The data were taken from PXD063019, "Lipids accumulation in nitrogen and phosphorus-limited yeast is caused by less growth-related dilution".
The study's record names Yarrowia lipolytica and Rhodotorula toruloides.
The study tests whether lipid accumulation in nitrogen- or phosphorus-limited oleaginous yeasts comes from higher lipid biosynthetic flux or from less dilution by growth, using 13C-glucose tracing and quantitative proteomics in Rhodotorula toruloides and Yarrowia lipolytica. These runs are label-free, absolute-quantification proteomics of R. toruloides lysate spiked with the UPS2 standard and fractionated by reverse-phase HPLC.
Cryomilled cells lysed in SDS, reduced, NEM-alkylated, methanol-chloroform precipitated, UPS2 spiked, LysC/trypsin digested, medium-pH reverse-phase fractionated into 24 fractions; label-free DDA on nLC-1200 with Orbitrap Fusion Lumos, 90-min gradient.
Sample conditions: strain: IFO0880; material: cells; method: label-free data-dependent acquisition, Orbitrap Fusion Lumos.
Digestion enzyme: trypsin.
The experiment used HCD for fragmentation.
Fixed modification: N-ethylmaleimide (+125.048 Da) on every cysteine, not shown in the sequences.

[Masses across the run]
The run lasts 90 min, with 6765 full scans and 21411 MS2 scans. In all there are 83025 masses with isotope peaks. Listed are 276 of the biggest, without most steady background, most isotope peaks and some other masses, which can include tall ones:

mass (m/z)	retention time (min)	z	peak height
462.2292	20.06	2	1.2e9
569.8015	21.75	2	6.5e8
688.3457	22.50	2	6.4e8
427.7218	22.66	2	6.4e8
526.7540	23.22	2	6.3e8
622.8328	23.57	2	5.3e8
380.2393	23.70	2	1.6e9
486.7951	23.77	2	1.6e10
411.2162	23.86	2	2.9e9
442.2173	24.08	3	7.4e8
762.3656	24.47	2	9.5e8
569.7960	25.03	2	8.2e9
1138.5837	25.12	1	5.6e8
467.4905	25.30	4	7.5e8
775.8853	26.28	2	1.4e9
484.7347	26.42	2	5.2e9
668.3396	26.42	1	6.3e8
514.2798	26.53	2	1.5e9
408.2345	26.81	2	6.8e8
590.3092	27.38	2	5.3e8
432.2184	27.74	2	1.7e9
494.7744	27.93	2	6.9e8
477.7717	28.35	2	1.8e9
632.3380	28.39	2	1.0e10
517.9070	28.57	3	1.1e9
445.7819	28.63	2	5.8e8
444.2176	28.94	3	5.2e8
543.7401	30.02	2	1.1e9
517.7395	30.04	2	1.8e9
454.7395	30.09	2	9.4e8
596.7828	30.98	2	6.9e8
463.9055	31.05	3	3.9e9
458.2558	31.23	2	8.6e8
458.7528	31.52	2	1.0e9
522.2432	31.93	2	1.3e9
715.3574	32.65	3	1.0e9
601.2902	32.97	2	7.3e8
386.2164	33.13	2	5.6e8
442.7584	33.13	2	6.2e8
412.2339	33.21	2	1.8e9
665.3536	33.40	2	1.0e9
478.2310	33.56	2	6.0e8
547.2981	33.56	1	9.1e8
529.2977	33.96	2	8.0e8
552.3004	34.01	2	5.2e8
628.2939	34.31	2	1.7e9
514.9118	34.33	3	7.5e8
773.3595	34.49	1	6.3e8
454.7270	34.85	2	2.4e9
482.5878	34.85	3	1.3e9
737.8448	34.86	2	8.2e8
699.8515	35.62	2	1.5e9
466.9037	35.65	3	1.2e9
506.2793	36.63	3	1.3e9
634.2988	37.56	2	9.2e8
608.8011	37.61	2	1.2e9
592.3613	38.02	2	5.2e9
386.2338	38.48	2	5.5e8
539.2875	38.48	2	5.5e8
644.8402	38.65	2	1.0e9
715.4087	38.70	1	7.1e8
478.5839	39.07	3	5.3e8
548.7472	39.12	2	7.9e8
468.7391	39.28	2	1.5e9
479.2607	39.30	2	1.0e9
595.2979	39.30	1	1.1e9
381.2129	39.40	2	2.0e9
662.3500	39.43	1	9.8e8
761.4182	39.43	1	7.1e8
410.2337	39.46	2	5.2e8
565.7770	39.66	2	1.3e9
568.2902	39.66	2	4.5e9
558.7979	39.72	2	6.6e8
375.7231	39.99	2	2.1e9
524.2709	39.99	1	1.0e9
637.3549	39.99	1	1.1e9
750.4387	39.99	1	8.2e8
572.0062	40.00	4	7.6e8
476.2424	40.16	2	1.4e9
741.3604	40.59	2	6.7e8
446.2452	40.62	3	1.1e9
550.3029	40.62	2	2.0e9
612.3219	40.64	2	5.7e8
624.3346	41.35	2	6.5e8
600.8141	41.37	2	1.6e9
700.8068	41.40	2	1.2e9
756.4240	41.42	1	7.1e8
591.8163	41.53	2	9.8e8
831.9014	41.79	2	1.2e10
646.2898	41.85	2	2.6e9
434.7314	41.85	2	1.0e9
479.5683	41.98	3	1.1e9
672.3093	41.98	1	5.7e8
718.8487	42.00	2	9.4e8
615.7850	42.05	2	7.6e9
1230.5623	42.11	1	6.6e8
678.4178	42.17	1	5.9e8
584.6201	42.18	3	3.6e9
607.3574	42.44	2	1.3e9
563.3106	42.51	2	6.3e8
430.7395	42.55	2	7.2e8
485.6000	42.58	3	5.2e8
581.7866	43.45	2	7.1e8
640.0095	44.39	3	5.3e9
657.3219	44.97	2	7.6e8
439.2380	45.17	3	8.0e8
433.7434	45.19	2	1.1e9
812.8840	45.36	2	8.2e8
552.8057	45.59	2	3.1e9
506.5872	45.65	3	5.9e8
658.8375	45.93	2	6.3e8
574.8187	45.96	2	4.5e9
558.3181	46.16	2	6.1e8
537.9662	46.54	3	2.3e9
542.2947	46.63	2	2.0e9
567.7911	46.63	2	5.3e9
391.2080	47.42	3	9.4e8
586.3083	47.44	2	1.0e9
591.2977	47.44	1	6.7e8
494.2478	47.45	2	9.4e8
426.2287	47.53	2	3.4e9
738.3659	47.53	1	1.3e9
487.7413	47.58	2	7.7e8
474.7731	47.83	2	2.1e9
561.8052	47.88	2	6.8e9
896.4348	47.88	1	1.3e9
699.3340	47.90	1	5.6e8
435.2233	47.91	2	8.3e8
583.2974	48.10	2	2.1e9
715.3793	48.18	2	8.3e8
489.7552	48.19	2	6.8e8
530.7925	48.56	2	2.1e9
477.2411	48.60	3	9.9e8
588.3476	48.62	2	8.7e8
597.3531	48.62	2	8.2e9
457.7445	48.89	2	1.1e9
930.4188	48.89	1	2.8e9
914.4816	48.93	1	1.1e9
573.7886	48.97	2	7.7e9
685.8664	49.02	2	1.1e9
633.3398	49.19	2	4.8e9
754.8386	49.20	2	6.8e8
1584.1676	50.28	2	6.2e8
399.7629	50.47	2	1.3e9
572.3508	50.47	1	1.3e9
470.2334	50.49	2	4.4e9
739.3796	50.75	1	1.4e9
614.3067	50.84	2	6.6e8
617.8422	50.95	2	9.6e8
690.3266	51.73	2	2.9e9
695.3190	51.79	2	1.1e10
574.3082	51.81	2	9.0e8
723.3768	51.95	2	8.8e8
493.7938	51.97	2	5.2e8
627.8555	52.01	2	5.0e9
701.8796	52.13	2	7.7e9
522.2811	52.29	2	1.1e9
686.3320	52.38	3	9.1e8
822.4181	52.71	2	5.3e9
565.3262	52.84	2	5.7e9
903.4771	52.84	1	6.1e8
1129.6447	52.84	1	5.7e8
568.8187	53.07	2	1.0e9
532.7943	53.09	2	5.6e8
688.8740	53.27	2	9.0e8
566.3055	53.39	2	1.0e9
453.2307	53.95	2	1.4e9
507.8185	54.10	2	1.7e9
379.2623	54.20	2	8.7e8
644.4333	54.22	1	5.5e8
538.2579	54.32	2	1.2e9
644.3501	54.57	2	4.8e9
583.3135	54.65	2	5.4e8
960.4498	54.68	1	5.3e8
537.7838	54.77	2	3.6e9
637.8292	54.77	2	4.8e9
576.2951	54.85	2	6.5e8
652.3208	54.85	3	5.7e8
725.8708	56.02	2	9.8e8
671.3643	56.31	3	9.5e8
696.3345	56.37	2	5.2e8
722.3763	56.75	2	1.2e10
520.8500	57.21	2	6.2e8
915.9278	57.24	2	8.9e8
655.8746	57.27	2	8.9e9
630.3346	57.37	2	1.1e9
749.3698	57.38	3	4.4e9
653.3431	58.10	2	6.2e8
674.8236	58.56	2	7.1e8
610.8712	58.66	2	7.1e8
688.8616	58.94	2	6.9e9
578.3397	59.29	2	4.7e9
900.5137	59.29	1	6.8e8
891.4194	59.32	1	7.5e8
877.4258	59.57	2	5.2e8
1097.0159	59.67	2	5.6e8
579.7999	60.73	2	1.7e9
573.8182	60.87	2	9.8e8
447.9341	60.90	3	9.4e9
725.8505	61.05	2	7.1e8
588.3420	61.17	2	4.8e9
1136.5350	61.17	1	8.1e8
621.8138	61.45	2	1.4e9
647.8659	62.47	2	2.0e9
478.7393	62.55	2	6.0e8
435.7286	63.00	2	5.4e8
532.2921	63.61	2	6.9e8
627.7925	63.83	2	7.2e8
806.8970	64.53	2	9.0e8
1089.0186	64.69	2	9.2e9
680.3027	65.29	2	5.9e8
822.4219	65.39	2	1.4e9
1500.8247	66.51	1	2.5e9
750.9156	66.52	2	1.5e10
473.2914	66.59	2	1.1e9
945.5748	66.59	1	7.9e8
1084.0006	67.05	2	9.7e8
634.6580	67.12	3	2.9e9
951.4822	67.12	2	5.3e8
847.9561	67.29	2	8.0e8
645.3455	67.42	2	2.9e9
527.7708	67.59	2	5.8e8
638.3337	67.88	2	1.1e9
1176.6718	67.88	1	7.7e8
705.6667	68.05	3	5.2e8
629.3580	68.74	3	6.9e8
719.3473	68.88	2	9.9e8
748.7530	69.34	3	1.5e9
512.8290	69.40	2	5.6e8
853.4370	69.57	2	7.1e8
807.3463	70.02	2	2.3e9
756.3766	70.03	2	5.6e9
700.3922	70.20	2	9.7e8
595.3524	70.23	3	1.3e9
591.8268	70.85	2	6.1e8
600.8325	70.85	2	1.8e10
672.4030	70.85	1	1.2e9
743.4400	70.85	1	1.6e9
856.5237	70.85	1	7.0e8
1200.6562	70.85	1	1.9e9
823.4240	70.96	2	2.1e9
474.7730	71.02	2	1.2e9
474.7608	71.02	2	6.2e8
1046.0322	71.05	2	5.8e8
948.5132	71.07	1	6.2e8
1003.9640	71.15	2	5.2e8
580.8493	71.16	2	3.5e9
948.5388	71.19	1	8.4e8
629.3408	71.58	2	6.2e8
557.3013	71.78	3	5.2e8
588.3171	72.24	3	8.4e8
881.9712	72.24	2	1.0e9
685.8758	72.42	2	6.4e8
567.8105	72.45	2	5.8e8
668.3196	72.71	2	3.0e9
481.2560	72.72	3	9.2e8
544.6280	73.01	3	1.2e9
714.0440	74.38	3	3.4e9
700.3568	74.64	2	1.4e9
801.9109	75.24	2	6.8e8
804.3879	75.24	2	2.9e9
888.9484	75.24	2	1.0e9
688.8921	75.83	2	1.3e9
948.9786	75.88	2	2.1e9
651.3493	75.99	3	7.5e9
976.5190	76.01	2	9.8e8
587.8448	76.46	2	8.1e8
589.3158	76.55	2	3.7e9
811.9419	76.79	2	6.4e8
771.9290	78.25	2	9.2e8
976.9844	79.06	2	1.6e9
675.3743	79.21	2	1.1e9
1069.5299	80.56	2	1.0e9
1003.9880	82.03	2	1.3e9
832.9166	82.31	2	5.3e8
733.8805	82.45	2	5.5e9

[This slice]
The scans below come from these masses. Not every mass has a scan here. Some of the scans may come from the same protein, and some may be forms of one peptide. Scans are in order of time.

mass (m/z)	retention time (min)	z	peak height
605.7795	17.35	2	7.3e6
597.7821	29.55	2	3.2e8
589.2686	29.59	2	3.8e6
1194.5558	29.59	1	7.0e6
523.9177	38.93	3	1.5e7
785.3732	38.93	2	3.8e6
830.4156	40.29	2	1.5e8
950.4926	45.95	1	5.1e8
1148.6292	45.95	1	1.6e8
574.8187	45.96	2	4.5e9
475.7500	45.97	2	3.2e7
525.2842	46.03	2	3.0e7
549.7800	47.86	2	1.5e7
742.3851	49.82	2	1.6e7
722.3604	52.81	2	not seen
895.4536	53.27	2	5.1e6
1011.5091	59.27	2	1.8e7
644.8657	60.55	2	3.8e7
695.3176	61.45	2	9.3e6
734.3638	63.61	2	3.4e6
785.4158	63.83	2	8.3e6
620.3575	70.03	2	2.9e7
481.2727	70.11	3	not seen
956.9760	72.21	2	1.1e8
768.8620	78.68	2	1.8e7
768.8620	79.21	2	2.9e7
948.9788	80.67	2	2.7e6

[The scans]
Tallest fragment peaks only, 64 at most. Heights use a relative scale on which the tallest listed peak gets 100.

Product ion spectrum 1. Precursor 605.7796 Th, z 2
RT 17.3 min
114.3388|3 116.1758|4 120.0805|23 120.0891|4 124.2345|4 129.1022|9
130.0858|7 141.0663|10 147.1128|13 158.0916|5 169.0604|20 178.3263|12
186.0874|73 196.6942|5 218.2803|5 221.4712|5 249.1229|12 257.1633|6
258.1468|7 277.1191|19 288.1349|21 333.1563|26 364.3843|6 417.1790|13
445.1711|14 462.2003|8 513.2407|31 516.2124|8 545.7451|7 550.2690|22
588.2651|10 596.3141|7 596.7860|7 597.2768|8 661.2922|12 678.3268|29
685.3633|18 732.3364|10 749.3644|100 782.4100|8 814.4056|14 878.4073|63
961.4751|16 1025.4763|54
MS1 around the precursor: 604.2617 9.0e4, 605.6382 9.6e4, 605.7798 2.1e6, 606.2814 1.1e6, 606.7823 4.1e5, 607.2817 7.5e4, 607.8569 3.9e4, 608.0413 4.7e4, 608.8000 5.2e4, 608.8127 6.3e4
Fragment matches: y1+ +K 147.1128; y4+ +M(+15.99)QQ 550.2690; y5+ +Q 678.3268; y6+ +A 749.3644; y7+ +E 878.4073; y8+ +F 1025.4763; y8++ 513.2407; b2+ +AN 186.0874; b3+ +F 333.1563; b4+ +E 462.2003; b6+ +AQ 661.2922; y1-H2O+ 129.1022; y1-NH3+ 130.0858; y2-H2O+ 257.1633; y2-NH3+ 258.1468; y6-CH4SO+ 685.3633; y6-NH3+ 732.3364; y7-CH4SO+ 814.4056; y8-CH4SO+ 961.4751; b2-NH3+ 169.0604; b4-NH3+ 445.1711; b5-NH3+ 516.2124; a2+ 158.0916; precursor-H2O++ 596.7860; precursor-NH3++ 597.2768; internal FE-CO 249.1229; internal FE 277.1191; imm. F 120.0805
Ranking:
1. ANFEAQM(+15.99)QQK (prob. 99%)

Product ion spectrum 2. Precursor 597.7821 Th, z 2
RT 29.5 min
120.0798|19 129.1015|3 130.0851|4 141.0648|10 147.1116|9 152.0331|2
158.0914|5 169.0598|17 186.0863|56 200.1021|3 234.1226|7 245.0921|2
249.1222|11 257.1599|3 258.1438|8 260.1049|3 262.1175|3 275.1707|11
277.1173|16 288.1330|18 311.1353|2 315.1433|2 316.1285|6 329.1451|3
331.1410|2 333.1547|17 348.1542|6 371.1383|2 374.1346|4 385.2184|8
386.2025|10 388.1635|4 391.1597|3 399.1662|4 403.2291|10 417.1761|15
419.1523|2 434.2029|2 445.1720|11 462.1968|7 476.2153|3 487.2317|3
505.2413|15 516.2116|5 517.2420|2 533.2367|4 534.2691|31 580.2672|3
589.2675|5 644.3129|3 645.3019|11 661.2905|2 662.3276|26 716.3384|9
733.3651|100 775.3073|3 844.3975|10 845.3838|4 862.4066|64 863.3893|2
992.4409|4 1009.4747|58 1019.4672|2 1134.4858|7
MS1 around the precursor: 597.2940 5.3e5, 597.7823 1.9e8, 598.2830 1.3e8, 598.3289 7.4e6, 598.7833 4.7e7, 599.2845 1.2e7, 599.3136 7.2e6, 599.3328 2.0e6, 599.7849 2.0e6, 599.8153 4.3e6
Against scan 1, the neutral mass is about 15.99 Da lighter. Recurring here: that scan's b2+, b3+, b4+, b6+ and y1+. Moved by the same mass: that scan's y4+ to 534.2691, y5+ to 662.3276, y6+ to 733.3651, y7+ to 862.4066, y8+ to 1009.4747.
Fragment matches: y1+ +K 147.1116; y2+ +Q 275.1707; y3+ +Q 403.2291; y4+ +M 534.2691; y5+ +Q 662.3276; y6+ +A 733.3651; y7+ +E 862.4066; y8+ +F 1009.4747; y8++ 505.2413; b2+ +AN 186.0863; b3+ +F 333.1547; b4+ +E 462.1968; b5+ +A 533.2367; b6+ +Q 661.2905; y1-H2O+ 129.1015; y1-NH3+ 130.0851; y2-H2O+ 257.1599; y2-NH3+ 258.1438; y3-H2O+ 385.2184; y3-NH3+ 386.2025; y4-NH3+ 517.2420; y5-NH3+ 645.3019; y6-NH3+ 716.3384; y7-H2O+ 844.3975; y7-NH3+ 845.3838; y8-NH3+ 992.4409; b2-NH3+ 169.0598; b3-H2O+ 315.1433; b3-NH3+ 316.1285; b4-NH3+ 445.1720; b5-NH3+ 516.2116; b7-NH3+ 775.3073; a2+ 158.0914; a4+ 434.2029; precursor-NH3++ 589.2675; internal AQ 200.1021; internal NF-CO 234.1226; internal FE-CO 249.1222; internal QM 260.1049; internal NF 262.1175; internal FE 277.1173; internal EAQ-H2O 311.1353; internal EAQ 329.1451; internal AQM 331.1410; internal FEA 348.1542; internal QMQ 388.1635; internal NFE 391.1597; internal FEAQ 476.2153; imm. F 120.0798
Ranking:
1. ANFEAQMQQK (prob. 99%)

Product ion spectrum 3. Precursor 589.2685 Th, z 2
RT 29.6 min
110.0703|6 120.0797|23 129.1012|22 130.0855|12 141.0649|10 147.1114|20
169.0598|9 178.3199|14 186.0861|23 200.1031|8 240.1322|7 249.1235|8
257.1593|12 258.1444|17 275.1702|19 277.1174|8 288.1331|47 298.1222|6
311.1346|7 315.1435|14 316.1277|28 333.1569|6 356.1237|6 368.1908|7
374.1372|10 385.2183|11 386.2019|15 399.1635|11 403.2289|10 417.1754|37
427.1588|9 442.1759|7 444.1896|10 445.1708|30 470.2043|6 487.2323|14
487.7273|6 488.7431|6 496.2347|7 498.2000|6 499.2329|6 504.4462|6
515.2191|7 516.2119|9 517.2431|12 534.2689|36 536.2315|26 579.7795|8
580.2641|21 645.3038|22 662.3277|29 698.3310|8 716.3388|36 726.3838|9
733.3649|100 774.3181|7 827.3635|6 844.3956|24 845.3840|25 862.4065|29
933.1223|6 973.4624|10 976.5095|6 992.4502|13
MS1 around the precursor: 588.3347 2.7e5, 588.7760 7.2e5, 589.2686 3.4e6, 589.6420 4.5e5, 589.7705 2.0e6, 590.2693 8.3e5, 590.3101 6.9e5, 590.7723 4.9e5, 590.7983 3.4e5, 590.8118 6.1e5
Fragment matches: no assignments
Ranking: unknown

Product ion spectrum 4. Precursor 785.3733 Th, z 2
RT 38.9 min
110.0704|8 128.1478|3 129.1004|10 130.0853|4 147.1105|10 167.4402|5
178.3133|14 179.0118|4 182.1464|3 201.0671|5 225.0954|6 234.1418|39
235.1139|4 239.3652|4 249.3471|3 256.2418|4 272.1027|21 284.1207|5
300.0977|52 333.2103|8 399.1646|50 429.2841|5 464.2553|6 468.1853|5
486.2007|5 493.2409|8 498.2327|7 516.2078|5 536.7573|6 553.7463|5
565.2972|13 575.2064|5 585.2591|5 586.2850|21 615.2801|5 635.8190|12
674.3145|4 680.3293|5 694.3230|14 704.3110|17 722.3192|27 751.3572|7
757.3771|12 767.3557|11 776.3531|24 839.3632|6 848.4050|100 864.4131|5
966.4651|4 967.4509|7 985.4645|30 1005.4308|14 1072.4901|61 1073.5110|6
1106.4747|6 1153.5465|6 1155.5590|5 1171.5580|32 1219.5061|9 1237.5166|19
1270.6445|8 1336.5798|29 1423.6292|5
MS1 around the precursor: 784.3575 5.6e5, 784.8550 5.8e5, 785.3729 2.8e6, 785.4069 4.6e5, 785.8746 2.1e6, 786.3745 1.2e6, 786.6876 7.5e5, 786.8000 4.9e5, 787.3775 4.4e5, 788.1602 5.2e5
Fragment matches: y1+ +K 147.1105; y2+ +S 234.1418; y3+ +V 333.2103; y4+ +M 464.2553; y5+ +T 565.2972; y6+ +D 680.3293; y7+ +A 751.3572; y8+ +P 848.4050; y9+ +H 985.4645; y9++ 493.2409; y10+ +S 1072.4901; y10++ 536.7573; y11+ +V 1171.5580; y11++ 586.2850; y12+ +V 1270.6445; y12++ 635.8190; b2+ +CA 300.0977; b3+ +V 399.1646; b4+ +V 498.2327; b5+ +S 585.2591; b6+ +H 722.3192; b9+ +PAD 1005.4308; b10+ +T 1106.4747; b10++ 553.7463; b11+ +M 1237.5166; b12+ +V 1336.5798; b13+ +S 1423.6292; y1-H2O+ 129.1004; y1-NH3+ 130.0853; y9-H2O+ 967.4509; y11-H2O+ 1153.5465; b6-H2O+ 704.3110; b11-H2O+ 1219.5061; a1+ 201.0671; a2+ 272.1027; a6+ 694.3230; precursor-H2O++ 776.3531; internal SH 225.0954; internal HP 235.1139; internal PAD 284.1207; internal PADTM 516.2078; imm. H 110.0704
Ranking:
1. CAVVSHPADTMVSK (prob. 99%)

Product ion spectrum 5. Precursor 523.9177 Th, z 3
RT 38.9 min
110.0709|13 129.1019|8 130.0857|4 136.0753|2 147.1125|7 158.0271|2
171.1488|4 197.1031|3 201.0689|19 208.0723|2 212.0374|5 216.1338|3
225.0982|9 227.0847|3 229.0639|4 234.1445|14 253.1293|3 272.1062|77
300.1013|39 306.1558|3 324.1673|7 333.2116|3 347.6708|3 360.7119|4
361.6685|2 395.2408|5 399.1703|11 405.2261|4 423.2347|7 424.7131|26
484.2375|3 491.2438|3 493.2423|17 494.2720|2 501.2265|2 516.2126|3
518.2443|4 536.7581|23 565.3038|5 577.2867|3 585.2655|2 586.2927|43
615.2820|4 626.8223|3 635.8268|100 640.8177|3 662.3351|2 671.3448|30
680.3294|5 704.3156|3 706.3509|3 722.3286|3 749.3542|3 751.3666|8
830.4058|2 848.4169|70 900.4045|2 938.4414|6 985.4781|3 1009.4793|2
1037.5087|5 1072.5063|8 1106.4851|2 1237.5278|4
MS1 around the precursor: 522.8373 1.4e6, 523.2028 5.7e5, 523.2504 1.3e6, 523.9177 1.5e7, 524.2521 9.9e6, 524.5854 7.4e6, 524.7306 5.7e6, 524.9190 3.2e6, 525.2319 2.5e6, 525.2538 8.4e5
The same neutral mass as scan 4, at another charge and at about the same time. Recurring here: that scan's y7+, y8+, y9+, y9++, y10+, y10++, y11++ and y12++.
Fragment matches: y1+ +K 147.1125; y2+ +S 234.1445; y3+ +V 333.2116; y5+ +TM 565.3038; y6+ +D 680.3294; y7+ +A 751.3666; y8+ +P 848.4169; y8++ 424.7131; y9+ +H 985.4781; y9++ 493.2423; y10+ +S 1072.5063; y10++ 536.7581; y11++ +V 586.2927; y12++ +V 635.8268; y13++ +A 671.3448; b2+ +CA 300.1013; b3+ +V 399.1703; b5+ +VS 585.2655; b6+ +H 722.3286; b6++ 361.6685; b10+ 1106.4851; b11+ +M 1237.5278; y1-H2O+ 129.1019; y1-NH3+ 130.0857; y2-H2O+ 216.1338; y8-H2O+ 830.4058; y9-H2O++ 484.2375; y11-H2O++ 577.2867; y12-H2O++ 626.8223; y13-H2O++ 662.3351; b6-H2O+ 704.3156; a1+ 201.0689; a2+ 272.1062; precursor-NH3+++ 518.2443; internal SH-CO 197.1031; internal SH 225.0982; internal HPA 306.1558; internal VSH 324.1673; internal VVSH 423.2347; internal PADTM 516.2126; internal PADTMV 615.2820; imm. H 110.0709
Ranking:
1. CAVVSHPADTMVSK (prob. 99%)

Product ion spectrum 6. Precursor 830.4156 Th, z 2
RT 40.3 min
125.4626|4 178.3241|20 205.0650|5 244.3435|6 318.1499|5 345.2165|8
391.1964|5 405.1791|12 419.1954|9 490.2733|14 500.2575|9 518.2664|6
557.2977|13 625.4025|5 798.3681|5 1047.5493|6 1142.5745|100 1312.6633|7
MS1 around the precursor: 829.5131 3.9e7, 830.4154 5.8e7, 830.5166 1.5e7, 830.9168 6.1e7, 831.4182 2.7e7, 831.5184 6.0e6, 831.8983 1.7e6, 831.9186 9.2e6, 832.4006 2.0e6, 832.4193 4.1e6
Fragment matches: y3+ +PTK 345.2165; y5+ +PD 557.2977; y12+ 1142.5745; y14+ +GL 1312.6633; b4+ 405.1791; b5+ +L 518.2664; b5-H2O+ 500.2575; a5+ 490.2733; internal M(+15.99)G 205.0650; internal M(+15.99)GL 318.1499; internal TM(+15.99)GL 419.1954
Ranking:
1. VTM(+15.99)GLPTTGSAAPDPTK (prob. 90%)

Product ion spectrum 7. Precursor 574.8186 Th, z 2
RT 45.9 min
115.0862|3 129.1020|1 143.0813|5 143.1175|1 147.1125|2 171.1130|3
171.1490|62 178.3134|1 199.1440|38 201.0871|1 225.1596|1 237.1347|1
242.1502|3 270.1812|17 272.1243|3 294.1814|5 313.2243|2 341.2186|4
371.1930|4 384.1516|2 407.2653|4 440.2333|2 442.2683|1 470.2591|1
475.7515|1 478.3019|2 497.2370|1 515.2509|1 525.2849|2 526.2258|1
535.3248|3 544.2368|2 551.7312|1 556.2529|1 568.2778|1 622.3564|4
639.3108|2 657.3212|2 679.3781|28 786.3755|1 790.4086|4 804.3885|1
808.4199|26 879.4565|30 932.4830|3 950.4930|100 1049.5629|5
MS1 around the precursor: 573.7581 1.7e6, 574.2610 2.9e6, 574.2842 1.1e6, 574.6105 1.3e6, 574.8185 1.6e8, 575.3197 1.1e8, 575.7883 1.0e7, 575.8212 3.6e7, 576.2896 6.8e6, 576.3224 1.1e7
Fragment matches: y1+ +K 147.1125; y2+ +F 294.1814; y3+ +L 407.2653; y4+ +A 478.3019; y5+ +G 535.3248; y6+ +S 622.3564; y7+ +G 679.3781; y8+ +E 808.4199; y9+ +A 879.4565; y9++ 440.2333; y10+ +A 950.4930; y10++ 475.7515; y11+ +V 1049.5629; y11++ 525.2849; b2+ +VV 199.1440; b3+ +A 270.1812; b4+ +A 341.2186; b5+ +E 470.2591; y1-H2O+ 129.1020; y8-H2O+ 790.4086; y10-H2O+ 932.4830; a2+ 171.1490; a4+ 313.2243; a5+ 442.2683; internal AA-CO 115.0862; internal AA 143.0813; internal VA-CO 143.1175; internal VA 171.1130; internal AE 201.0871; internal VAA 242.1502; internal AAE 272.1243; internal VAAE 371.1930
Ranking:
1. VVAAEGSGALFK (prob. 99%)

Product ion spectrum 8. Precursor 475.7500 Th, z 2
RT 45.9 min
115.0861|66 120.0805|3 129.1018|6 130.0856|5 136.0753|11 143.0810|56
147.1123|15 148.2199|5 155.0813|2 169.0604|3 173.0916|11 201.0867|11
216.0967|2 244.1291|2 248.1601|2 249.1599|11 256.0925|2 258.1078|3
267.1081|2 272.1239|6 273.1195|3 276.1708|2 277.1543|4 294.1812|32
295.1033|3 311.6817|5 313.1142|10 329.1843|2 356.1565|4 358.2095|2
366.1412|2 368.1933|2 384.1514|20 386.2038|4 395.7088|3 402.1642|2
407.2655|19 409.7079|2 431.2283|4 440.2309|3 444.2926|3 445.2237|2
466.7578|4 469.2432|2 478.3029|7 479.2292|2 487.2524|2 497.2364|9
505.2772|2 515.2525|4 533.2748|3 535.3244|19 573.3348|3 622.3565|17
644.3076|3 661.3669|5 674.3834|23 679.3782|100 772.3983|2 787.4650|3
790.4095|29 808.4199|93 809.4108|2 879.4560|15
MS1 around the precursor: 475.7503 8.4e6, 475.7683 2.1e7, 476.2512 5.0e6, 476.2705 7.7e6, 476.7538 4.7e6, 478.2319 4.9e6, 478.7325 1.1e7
Against scan 7, the neutral mass is about 198.14 Da lighter. The two peak together, so the shorter may have broken off the longer in the ion source. Recurring here: scan 7's y3+, y4+, y5+, y6+, y7+, y8+, y9+ and y9++. Moved by the same mass: that scan's b4+ to 143.0810 (b2+ here), b5+ to 272.1239 (b3+ here).
Fragment matches: y1+ +K 147.1123; y2+ +F 294.1812; y3+ +L 407.2655; y4+ +A 478.3029; y5+ +G 535.3244; y6+ +S 622.3565; y6++ 311.6817; y7+ +G 679.3782; y8+ +E 808.4199; y9+ +A 879.4560; y9++ 440.2309; b2+ +AA 143.0810; b3+ +E 272.1239; y1-H2O+ 129.1018; y1-NH3+ 130.0856; y2-H2O+ 276.1708; y2-NH3+ 277.1543; y7-H2O+ 661.3669; y8-H2O+ 790.4095; y8-H2O++ 395.7088; y9-H2O++ 431.2283; a2+ 115.0861; a3+ 244.1291; internal AE-CO 173.0916; internal AE 201.0867; internal SGA 216.0967; internal AEG 258.1078; internal GSGA 273.1195; internal SGAL 329.1843; imm. F 120.0805
Ranking:
1. AAEGSGALFK (prob. 99%)

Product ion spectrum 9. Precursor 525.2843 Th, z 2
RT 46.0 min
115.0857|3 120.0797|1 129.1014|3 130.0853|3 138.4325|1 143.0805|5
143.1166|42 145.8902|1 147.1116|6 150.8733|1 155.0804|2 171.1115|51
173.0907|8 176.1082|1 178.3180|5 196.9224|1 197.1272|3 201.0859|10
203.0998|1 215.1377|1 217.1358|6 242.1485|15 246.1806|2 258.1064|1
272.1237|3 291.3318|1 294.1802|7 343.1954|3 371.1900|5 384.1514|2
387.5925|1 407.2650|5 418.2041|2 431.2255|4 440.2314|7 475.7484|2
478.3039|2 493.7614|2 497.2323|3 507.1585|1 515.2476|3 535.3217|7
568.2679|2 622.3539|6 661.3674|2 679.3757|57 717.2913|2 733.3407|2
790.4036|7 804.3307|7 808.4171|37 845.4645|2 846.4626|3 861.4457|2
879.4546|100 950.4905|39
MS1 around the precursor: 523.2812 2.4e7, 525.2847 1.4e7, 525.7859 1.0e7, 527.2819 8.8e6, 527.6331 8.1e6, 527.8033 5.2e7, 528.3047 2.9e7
Compared with scan 7, the neutral mass is about 99.07 Da lighter. Shared peaks include scan 7's y5+, y6+, y7+, y8+, y9+, y9++, y10+ and y10++. Moved by the same mass: scan 7's b3+ to 171.1115 (b2+ here), b4+ to 242.1485 (b3+ here), b5+ to 371.1900 (b4+ here).
Fragment matches: y1+ +K 147.1116; y2+ +F 294.1802; y3+ +L 407.2650; y4+ +A 478.3039; y5+ +G 535.3217; y6+ +S 622.3539; y7+ +G 679.3757; y8+ +E 808.4171; y9+ +A 879.4546; y9++ 440.2314; y10+ +A 950.4905; y10++ 475.7484; b2+ +VA 171.1115; b3+ +A 242.1485; b4+ +E 371.1900; b6+ +GS 515.2476; y1-H2O+ 129.1014; y1-NH3+ 130.0853; y7-H2O+ 661.3674; y8-H2O+ 790.4036; y9-H2O+ 861.4457; y9-H2O++ 431.2255; b6-H2O+ 497.2323; a2+ 143.1166; a4+ 343.1954; internal AA-CO 115.0857; internal AA 143.0805; internal AE-CO 173.0907; internal AE 201.0859; internal AEG 258.1064; internal AAE 272.1237; imm. F 120.0797
Ranking:
1. VAAEGSGALFK (prob. 99%)

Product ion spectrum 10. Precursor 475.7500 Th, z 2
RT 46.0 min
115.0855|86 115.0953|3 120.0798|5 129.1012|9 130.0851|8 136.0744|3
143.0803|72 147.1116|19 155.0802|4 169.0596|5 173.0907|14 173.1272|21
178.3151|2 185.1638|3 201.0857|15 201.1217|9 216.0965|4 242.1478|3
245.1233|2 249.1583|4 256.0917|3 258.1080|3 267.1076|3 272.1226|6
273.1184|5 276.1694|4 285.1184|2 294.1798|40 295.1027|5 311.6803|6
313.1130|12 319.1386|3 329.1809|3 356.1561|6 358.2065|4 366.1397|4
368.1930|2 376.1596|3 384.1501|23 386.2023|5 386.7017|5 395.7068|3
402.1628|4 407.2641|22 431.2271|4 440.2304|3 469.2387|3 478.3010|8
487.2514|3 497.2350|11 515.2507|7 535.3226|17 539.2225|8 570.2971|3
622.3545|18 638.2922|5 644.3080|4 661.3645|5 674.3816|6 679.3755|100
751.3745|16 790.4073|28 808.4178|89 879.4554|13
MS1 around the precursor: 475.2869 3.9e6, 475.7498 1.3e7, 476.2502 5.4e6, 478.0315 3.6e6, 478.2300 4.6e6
The same precursor as scan 8 and at about the same time. Shared peaks include scan 8's y4+, y5+, y6+, y6++, y7+, y8+, y9+ and y9++.
Fragment matches: y1+ +K 147.1116; y2+ +F 294.1798; y3+ +L 407.2641; y4+ +A 478.3010; y5+ +G 535.3226; y6+ +S 622.3545; y6++ 311.6803; y7+ +G 679.3755; y8+ +E 808.4178; y9+ +A 879.4554; y9++ 440.2304; b2+ +AA 143.0803; b3+ +E 272.1226; y1-H2O+ 129.1012; y1-NH3+ 130.0851; y2-H2O+ 276.1694; y7-H2O+ 661.3645; y8-H2O+ 790.4073; y8-H2O++ 395.7068; y9-H2O++ 431.2271; a2+ 115.0855; internal AE-CO 173.0907; internal AE 201.0857; internal SGA 216.0965; internal GAL 242.1478; internal AEG 258.1080; internal GSGA 273.1184; internal SGAL 329.1809; imm. F 120.0798
Ranking:
1. AAEGSGALFK (prob. 99%)

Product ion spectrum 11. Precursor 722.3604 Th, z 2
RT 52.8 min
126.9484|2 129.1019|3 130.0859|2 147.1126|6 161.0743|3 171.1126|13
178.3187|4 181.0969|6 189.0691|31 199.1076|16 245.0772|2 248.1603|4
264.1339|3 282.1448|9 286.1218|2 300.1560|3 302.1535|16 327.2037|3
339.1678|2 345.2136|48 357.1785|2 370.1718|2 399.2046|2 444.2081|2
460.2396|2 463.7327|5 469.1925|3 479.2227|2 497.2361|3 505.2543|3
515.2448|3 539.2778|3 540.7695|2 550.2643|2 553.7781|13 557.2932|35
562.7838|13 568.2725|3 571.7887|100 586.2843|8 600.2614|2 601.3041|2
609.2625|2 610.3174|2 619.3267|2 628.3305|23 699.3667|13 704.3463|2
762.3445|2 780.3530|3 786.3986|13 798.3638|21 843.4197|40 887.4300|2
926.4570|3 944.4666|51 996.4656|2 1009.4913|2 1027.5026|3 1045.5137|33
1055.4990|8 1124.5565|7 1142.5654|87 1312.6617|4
Relative to scan 6, the neutral mass is about 216.11 Da lighter. The peaks in common include that scan's y3+, y5+, y12+ and y14+. Moved by the same mass: that scan's b4+ to 189.0691 (b2+ here), b5+ to 302.1535 (b3+ here).
Fragment matches: y1+ +K 147.1126; y2+ +T 248.1603; y3+ +P 345.2136; y4+ +D 460.2396; y5+ +P 557.2932; y6+ +A 628.3305; y7+ +A 699.3667; y8+ +S 786.3986; y9+ +G 843.4197; y10+ +T 944.4666; y11+ +T 1045.5137; y12+ +P 1142.5654; y12++ 571.7887; y14+ +GL 1312.6617; b2+ +MG 189.0691; b3+ +L 302.1535; b4+ +P 399.2046; b6+ +TT 601.3041; b10+ 887.4300; y1-H2O+ 129.1019; y1-NH3+ 130.0859; y3-H2O+ 327.2037; y5-H2O+ 539.2778; y6-H2O+ 610.3174; y10-H2O+ 926.4570; y10-H2O++ 463.7327; y11-H2O+ 1027.5026; y12-H2O+ 1124.5565; y12-H2O++ 562.7838; y13-H2O++ 619.3267; a2+ 161.0743; internal GL 171.1126; internal PT-H2O 181.0969; internal PT 199.1076; internal PTT-H2O 282.1448; internal PTT 300.1560; internal PTTG 357.1785; internal PTTGS 444.2081; internal PTTGSA 515.2448
Ranking:
1. MGLPTTGSAAPDPTK (prob. 99%)

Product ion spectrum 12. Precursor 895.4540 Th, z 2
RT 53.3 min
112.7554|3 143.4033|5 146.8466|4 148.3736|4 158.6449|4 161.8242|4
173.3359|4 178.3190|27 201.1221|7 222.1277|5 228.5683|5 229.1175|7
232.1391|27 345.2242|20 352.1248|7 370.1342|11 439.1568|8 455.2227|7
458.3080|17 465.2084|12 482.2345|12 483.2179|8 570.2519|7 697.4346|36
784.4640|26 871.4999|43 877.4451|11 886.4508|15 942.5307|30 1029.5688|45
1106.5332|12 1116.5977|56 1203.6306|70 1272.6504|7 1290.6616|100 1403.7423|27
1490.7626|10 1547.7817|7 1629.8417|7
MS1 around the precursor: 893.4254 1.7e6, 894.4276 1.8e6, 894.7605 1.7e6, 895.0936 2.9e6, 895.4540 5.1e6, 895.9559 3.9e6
Fragment matches: y2+ +GR 232.1391; y3+ +I 345.2242; y4+ +L 458.3080; y7+ +PAA 697.4346; y8+ +S 784.4640; y9+ +S 871.4999; y10+ +A 942.5307; y11+ +S 1029.5688; y12+ +S 1116.5977; y13+ +S 1203.6306; y14+ +S 1290.6616; y15+ +L 1403.7423; y16+ +S 1490.7626; y17+ +G 1547.7817; y14-H2O+ 1272.6504; b5-NH3+ 370.1342; b6-H2O+ 482.2345; b6-NH3+ 483.2179; b7-NH3+ 570.2519; precursor-H2O++ 886.4508; internal SL 201.1221
Ranking:
1. GANGSLSSSSASSPAALIGR (prob. 99%)

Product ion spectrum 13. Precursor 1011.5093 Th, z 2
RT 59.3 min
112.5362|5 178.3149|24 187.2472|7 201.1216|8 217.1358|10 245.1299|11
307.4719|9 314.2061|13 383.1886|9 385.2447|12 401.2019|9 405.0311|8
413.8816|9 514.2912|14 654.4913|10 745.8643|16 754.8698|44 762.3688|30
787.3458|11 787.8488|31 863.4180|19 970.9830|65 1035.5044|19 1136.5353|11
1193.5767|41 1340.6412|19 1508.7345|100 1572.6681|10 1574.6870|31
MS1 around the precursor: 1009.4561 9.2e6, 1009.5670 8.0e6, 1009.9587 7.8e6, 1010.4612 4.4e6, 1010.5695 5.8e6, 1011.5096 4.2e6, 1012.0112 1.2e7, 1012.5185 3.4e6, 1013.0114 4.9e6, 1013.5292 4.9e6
Fragment matches: y7+ 762.3688; y8+ +T 863.4180; y10+ +TA 1035.5044; y11+ +T 1136.5353; y12+ +G 1193.5767; y13+ +F 1340.6412; y15+ +PA 1508.7345; y15++ 754.8698; b2+ +SL 201.1216; b3+ +I 314.2061; b4+ +A 385.2447; b5+ +E 514.2912; y15-H2O++ 745.8643
Ranking:
1. SLIAEPAFGTTATPQSSTSR (prob. 99%)

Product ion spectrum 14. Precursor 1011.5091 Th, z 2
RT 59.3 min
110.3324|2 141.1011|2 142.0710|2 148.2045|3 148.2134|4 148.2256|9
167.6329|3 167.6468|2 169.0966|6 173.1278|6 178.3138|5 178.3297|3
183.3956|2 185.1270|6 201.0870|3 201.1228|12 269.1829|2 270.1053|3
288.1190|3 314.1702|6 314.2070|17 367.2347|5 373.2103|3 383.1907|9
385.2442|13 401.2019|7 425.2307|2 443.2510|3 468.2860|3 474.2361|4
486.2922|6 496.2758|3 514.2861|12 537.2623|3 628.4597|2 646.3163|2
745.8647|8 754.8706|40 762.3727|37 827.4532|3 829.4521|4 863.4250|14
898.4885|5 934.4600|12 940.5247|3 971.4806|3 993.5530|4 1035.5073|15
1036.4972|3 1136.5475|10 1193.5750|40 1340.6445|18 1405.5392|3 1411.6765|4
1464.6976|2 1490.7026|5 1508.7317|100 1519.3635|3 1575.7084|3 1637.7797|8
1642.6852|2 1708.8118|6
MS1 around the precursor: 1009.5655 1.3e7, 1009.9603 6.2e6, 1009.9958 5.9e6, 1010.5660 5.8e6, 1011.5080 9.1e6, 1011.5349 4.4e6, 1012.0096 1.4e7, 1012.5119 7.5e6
The same precursor as scan 13 and at about the same time. Recurring here: that scan's y7+, y8+, y10+, y11+, y12+, y13+, y15+ and y15++.
Fragment matches: y5+ 537.2623; y7+ +PQ 762.3727; y8+ +T 863.4250; y9+ +A 934.4600; y10+ +T 1035.5073; y11+ +T 1136.5475; y12+ +G 1193.5750; y13+ +F 1340.6445; y14+ +A 1411.6765; y15+ +P 1508.7317; y15++ 754.8706; y16+ +E 1637.7797; y17+ +A 1708.8118; b2+ +SL 201.1228; b3+ +I 314.2070; b4+ +A 385.2442; b5+ +E 514.2861; b8+ +PAF 829.4521; y15-H2O++ 745.8647; b4-H2O+ 367.2347; b5-H2O+ 496.2758; a2+ 173.1278; a5+ 486.2922; internal PA-CO 141.1011; internal PA 169.0966; internal IA 185.1270; internal AE 201.0870; internal IAE 314.1702; internal PAFGT 474.2361
Ranking:
1. SLIAEPAFGTTATPQSSTSR (prob. 99%)

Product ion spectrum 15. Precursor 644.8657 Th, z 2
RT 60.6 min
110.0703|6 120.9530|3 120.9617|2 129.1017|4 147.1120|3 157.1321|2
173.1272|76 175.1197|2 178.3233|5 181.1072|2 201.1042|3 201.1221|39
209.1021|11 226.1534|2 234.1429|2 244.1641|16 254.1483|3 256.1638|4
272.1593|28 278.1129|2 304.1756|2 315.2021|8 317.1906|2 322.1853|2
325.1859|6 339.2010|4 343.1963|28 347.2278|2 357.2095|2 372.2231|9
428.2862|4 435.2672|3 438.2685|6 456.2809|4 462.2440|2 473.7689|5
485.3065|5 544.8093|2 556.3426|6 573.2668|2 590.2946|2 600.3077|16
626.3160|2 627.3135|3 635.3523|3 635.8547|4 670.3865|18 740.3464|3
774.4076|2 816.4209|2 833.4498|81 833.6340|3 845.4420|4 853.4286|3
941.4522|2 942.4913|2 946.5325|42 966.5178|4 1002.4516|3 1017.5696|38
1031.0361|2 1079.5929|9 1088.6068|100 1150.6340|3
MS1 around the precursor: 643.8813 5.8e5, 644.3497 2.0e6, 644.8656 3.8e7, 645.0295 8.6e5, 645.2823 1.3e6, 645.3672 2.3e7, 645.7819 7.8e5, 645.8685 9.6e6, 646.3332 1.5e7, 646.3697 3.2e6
Fragment matches: y1+ +K 147.1120; y2+ +P 244.1641; y3+ +A 315.2021; y4+ +G 372.2231; y5+ +L 485.3065; y6+ +A 556.3426; y7+ +N 670.3865; y8+ +Y 833.4498; y9+ +I 946.5325; y9++ 473.7689; y10+ +A 1017.5696; y11+ +A 1088.6068; y11++ 544.8093; b2+ +TV 201.1221; b3+ +A 272.1593; b4+ +A 343.1963; b5+ +I 456.2809; y1-H2O+ 129.1017; y2-H2O+ 226.1534; y8-NH3+ 816.4209; b3-H2O+ 254.1483; b4-H2O+ 325.1859; b5-H2O+ 438.2685; a2+ 173.1272; a5+ 428.2862; precursor-H2O++ 635.8547; internal AAI 256.1638; internal YN 278.1129; internal LGAP 339.2010
Ranking:
1. TVAAIYNALGAPK (prob. 99%)

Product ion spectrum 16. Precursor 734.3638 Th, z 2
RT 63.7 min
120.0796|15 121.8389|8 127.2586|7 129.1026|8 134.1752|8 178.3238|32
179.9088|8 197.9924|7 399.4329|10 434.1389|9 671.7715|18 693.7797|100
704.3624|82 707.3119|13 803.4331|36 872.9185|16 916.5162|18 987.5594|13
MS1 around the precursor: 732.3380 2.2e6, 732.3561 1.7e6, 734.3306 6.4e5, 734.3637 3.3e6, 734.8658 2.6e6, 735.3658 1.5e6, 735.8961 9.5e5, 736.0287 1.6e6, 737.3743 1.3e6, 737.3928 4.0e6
Fragment matches: y6+ 704.3624; y7+ +V 803.4331; y8+ +L 916.5162; y9+ +A 987.5594; y1-H2O+ 129.1026; imm. F 120.0796
Ranking:
1. FADM(+15.99)ALVPMETVK (prob. 90%)

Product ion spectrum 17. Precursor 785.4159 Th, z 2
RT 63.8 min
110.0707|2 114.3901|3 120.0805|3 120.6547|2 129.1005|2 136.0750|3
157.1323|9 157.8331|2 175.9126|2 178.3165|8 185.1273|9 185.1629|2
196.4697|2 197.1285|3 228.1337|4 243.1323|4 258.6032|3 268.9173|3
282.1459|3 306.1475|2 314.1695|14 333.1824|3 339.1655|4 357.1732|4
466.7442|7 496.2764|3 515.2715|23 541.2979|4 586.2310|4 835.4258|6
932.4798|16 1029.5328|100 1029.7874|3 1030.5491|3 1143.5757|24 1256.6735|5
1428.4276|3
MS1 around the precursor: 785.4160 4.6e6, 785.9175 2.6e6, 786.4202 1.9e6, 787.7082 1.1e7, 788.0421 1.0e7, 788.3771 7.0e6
Fragment matches: no assignments
Ranking: none found

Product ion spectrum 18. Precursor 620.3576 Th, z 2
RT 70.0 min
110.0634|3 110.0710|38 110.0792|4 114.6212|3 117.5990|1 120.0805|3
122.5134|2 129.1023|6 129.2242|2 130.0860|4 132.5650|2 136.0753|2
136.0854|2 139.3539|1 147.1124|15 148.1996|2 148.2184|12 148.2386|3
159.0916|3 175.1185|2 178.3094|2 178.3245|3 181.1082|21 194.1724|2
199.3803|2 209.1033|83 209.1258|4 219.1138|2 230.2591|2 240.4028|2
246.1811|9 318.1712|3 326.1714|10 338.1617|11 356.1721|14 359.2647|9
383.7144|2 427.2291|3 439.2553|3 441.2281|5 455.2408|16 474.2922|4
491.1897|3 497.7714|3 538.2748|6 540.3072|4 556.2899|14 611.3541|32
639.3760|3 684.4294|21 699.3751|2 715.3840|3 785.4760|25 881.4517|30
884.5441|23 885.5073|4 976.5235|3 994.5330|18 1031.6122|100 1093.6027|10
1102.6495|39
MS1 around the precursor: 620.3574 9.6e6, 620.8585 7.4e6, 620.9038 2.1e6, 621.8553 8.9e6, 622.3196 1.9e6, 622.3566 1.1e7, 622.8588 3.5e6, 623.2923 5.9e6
Fragment matches: y1+ +K 147.1124; y2+ +V 246.1811; y3+ +L 359.2647; y4+ +D 474.2922; y6+ +PL 684.4294; y7+ +T 785.4760; y8+ +V 884.5441; y9+ +F 1031.6122; y10+ +A 1102.6495; b2+ +HA 209.1033; b3+ +F 356.1721; b4+ +V 455.2408; b5+ +T 556.2899; b7++ +PL 383.7144; b8+ +D 881.4517; b8++ 441.2281; b9+ +L 994.5330; b9++ 497.7714; b10+ +V 1093.6027; y1-H2O+ 129.1023; y1-NH3+ 130.0860; b3-H2O+ 338.1617; b5-H2O+ 538.2748; b6-H2O++ 318.1712; b9-H2O+ 976.5235; a2+ 181.1082; precursor-H2O++ 611.3541; internal AF 219.1138; internal PLD 326.1714; internal PLDL 439.2553; imm. H 110.0710; imm. F 120.0805
Ranking:
1. HAFVTPLDLVK (prob. 99%)

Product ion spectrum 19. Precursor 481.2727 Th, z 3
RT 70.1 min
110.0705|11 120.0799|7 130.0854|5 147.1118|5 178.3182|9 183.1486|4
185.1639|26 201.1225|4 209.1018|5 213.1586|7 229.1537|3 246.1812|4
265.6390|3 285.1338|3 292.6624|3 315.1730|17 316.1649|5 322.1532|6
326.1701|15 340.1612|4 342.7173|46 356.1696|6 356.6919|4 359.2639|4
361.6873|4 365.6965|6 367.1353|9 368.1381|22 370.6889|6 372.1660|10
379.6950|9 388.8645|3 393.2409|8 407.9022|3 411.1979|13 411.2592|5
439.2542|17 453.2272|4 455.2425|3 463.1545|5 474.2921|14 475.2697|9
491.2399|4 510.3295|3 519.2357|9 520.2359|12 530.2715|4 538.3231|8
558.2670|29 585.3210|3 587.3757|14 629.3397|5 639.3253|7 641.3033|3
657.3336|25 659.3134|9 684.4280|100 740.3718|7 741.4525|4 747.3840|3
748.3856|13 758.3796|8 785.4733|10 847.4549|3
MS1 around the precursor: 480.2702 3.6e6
Against scan 18, the neutral mass is about 202.10 Da heavier. Recurring here: scan 18's y1+, y2+, y3+, y4+, y6+ and y7+. Moved by the same mass: scan 18's b2+ to 411.1979 (b4+ here), b3+ to 558.2670 (b5+ here), b4+ to 657.3336 (b6+ here), b5+ to 758.3796 (b7+ here).
Fragment matches: y1+ +K 147.1118; y2+ +V 246.1812; y3+ +L 359.2639; y4+ +D 474.2921; y5+ +L 587.3757; y6+ +P 684.4280; y6++ 342.7173; y7+ +T 785.4733; y7++ 393.2409; b3+ +TTH 340.1612; b4+ +A 411.1979; b5+ +F 558.2670; b6+ +V 657.3336; b7+ +T 758.3796; b7++ 379.6950; y1-NH3+ 130.0854; y2-NH3+ 229.1537; b3-H2O+ 322.1532; b6-H2O+ 639.3253; b7-H2O+ 740.3718; b7-H2O++ 370.6889; a5+ 530.2715; a6+ 629.3397; precursor-H2O+++ 475.2697; internal LV-CO 185.1639; internal VT 201.1225; internal HA 209.1018; internal LV 213.1586; internal PLD 326.1701; internal HAF 356.1696; internal VTPL 411.2592; internal PLDL 439.2542; internal HAFV 455.2425; internal PLDLV 538.3231; imm. H 110.0705; imm. F 120.0799
Ranking:
1. TTHAFVTPLDLVK (prob. 99%)

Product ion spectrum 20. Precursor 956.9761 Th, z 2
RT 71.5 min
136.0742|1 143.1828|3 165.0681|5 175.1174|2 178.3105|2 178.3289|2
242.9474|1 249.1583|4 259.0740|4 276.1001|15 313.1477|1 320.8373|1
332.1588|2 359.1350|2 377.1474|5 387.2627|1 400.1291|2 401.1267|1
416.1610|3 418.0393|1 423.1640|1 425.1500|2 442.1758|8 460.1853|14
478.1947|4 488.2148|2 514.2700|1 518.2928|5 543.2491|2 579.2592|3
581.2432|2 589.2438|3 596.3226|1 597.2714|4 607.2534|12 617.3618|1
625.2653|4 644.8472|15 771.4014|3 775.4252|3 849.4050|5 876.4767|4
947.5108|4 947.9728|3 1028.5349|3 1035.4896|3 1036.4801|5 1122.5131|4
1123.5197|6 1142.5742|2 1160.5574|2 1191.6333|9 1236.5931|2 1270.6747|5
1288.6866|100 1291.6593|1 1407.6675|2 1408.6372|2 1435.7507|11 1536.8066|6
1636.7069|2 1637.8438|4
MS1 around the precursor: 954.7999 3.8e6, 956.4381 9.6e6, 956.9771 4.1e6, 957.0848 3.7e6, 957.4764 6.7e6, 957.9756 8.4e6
Fragment matches: y5+ 518.2928; y6+ +V 617.3618; y8+ +SA 775.4252; y9+ +T 876.4767; y10+ +A 947.5108; y12+ +PF 1191.6333; y12++ 596.3226; y13+ +P 1288.6866; y13++ 644.8472; y14+ +F 1435.7507; y15+ +T 1536.8066; y16+ +T 1637.8438; b2+ +M(+15.99)Q 276.1001; b3+ +T 377.1474; b4+ +T 478.1947; b5+ +F 625.2653; y13-H2O+ 1270.6747; b2-NH3+ 259.0740; b3-CH4SO+ 313.1477; b3-H2O+ 359.1350; b4-H2O+ 460.1853; b5-H2O+ 607.2534; a5+ 597.2714; precursor-H2O++ 947.9728
Ranking:
1. M(+15.99)QTTFPPFATSAVSGLNK (prob. 99%)

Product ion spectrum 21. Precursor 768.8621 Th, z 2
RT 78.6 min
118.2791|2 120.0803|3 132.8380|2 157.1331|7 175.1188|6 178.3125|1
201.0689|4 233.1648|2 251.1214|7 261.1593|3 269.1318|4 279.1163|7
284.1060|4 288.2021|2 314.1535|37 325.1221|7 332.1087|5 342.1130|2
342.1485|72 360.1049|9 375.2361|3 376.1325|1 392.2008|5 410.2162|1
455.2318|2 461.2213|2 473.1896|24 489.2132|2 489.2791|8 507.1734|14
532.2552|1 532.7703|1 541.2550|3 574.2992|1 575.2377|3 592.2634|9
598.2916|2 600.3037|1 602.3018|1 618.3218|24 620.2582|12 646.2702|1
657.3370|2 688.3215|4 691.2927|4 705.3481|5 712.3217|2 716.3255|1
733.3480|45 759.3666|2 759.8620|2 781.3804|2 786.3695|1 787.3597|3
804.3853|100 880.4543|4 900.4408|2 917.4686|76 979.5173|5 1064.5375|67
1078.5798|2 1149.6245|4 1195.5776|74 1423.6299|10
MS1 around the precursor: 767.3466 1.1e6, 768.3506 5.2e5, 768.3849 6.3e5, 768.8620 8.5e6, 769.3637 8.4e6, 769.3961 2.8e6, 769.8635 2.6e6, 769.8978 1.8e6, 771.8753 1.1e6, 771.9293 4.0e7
Fragment matches: y1+ +R 175.1188; y2+ +I 288.2021; y3+ +S 375.2361; y4+ +N 489.2791; y5+ +E 618.3218; y8+ +LAD 917.4686; y9+ +F 1064.5375; y9++ 532.7703; y10+ +M 1195.5776; y10++ 598.2916; y11+ +C 1423.6299; y11++ 712.3217; b2+ +LC 342.1485; b3+ +M 473.1896; b4+ +F 620.2582; b5+ +L 733.3480; b6+ +A 804.3853; y6-NH3+ 716.3255; y7-NH3+ 787.3597; y8-NH3+ 900.4408; b6-H2O+ 786.3695; a2+ 314.1535; a4+ 592.2634; a5+ 705.3481; precursor-H2O++ 759.8620; internal FL-CO 233.1648; internal MF-CO 251.1214; internal FL 261.1593; internal MF 279.1163; internal CM-CO 332.1087; internal CM 360.1049; internal MFL 392.2008; internal CMF 507.1734; imm. F 120.0803
Ranking:
1. LCMFLADENSIR (prob. 99%)
Probably co-isolated: DSSVAVVVYDITNR [z=2] - y6+ 781.3804; y7+ 880.4543; y8+ 979.5173; y10+ 1149.6245

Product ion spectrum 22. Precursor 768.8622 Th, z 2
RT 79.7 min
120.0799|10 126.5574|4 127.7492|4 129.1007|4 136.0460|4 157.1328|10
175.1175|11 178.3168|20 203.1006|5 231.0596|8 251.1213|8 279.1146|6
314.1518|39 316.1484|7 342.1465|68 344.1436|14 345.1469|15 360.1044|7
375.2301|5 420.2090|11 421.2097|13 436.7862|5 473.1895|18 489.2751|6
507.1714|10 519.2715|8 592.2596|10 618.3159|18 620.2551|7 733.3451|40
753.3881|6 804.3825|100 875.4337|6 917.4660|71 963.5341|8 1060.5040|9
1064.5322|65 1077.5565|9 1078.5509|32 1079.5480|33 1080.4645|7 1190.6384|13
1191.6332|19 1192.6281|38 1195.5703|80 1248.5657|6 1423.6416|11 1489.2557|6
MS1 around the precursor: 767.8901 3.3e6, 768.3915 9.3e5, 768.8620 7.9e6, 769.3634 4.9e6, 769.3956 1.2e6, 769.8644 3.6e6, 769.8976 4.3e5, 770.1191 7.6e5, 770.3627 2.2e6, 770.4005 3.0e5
Same precursor as scan 21. Shared peaks include that scan's y1+, y3+, y4+, y5+, y8+, y9+, y10+ and y11+.
Fragment matches: y1+ +R 175.1175; y3+ +SI 375.2301; y4+ +N 489.2751; y5+ +E 618.3159; y8+ +LAD 917.4660; y9+ +F 1064.5322; y10+ +M 1195.5703; y11+ +C 1423.6416; b2+ +LC 342.1465; b3+ +M 473.1895; b4+ +F 620.2551; b5+ +L 733.3451; b6+ +A 804.3825; a2+ 314.1518; a4+ 592.2596; internal MF-CO 251.1213; internal MF 279.1146; internal CM 360.1044; internal CMF 507.1714; imm. F 120.0799
Ranking:
1. LCMFLADENSIR (prob. 99%)

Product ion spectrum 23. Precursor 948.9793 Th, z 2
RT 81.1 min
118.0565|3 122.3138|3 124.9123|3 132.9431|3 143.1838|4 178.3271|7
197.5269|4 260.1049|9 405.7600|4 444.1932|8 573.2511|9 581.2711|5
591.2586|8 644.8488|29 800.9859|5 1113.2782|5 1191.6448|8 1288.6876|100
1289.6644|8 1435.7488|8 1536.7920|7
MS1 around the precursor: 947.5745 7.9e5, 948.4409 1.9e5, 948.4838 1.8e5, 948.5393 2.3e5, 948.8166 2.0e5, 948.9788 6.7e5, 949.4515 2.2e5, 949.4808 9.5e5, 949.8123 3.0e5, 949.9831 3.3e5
Against scan 20, the neutral mass is about 15.99 Da lighter. Recurring here: that scan's y12+, y13+, y13++, y14+ and y15+. Moved by the same mass: scan 20's b2+ to 260.1049.
Fragment matches: y12+ 1191.6448; y13+ +P 1288.6876; y13++ 644.8488; y14+ +F 1435.7488; y15+ +T 1536.7920; b2+ +MQ 260.1049; b4-H2O+ 444.1932; b5-H2O+ 591.2586
Ranking:
1. MQTTFPPFATSAVSGLNK (prob. 90%)

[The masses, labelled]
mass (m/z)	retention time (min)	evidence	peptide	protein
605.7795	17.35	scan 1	ANFEAQM(+15.99)QQK	Lysine--tRNA ligase (A0A0K3C937)
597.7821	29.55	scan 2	ANFEAQMQQK	Lysine--tRNA ligase (A0A0K3C937)
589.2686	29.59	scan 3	no label	-
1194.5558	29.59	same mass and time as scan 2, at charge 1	ANFEAQMQQK	Lysine--tRNA ligase (A0A0K3C937)
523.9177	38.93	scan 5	CAVVSHPADTMVSK	Mitochondrial carrier domain-containing protein (A0A2T0AIH6)
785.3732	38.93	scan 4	CAVVSHPADTMVSK	Mitochondrial carrier domain-containing protein (A0A2T0AIH6)
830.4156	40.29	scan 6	VTM(+15.99)GLPTTGSAAPDPTK	Mitochondrial carrier domain-containing protein (A0A2T0AIH6)
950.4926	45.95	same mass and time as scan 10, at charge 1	AAEGSGALFK	Mitochondrial carrier domain-containing protein (A0A2T0AIH6)
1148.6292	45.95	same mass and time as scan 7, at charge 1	VVAAEGSGALFK	Mitochondrial carrier domain-containing protein (A0A2T0AIH6)
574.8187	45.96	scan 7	VVAAEGSGALFK	Mitochondrial carrier domain-containing protein (A0A2T0AIH6)
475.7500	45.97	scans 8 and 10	AAEGSGALFK	Mitochondrial carrier domain-containing protein (A0A2T0AIH6)
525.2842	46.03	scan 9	VAAEGSGALFK	Mitochondrial carrier domain-containing protein (A0A2T0AIH6)
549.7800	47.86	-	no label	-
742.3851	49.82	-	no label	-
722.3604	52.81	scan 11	MGLPTTGSAAPDPTK	Mitochondrial carrier domain-containing protein (A0A2T0AIH6)
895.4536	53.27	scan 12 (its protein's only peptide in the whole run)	GANGSLSSSSASSPAALIGR	DNA polymerase epsilon subunit B (A0A2T0A2I7) (rests on one peptide)
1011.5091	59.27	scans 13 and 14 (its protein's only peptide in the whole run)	SLIAEPAFGTTATPQSSTSR	Palmitoyltransferase (A0A2S9ZXM3) (rests on one peptide)
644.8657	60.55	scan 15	TVAAIYNALGAPK	Mitochondrial carrier domain-containing protein (A0A2T0AIH6)
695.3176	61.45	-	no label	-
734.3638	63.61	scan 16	FADM(+15.99)ALVPMETVK	Mitochondrial carrier domain-containing protein (A0A2T0AIH6)
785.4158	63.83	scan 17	no label	-
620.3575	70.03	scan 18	HAFVTPLDLVK	Mitochondrial carrier domain-containing protein (A0A2T0AIH6)
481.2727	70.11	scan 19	TTHAFVTPLDLVK	Mitochondrial carrier domain-containing protein (A0A2T0AIH6)
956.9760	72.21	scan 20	M(+15.99)QTTFPPFATSAVSGLNK	Mitochondrial carrier domain-containing protein (A0A2T0AIH6)
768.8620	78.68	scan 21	LCMFLADENSIR	Lysine--tRNA ligase (A0A0K3C937)
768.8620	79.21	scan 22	LCMFLADENSIR	Lysine--tRNA ligase (A0A0K3C937)
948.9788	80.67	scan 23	MQTTFPPFATSAVSGLNK	Mitochondrial carrier domain-containing protein (A0A2T0AIH6)

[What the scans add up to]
- Scans 1, 2, 21 and 22: 2 peptides of Lysine--tRNA ligase (FGENESH: predicted gene_2.35, A0A0K3C937). These scans cover residues 564-573 and 608-619 of its 653 residues.
- Scans 4, 5, 6, 7, 8, 9, 10, 11, 15, 16, 18, 19, 20 and 23: 11 peptides of Mitochondrial carrier domain-containing protein (AAT19DRAFT_8889, A0A2T0AIH6). These scans cover residues 101-113, 199-211, 214-243, 266-278, 301-314 and 367-383 of its 384 residues.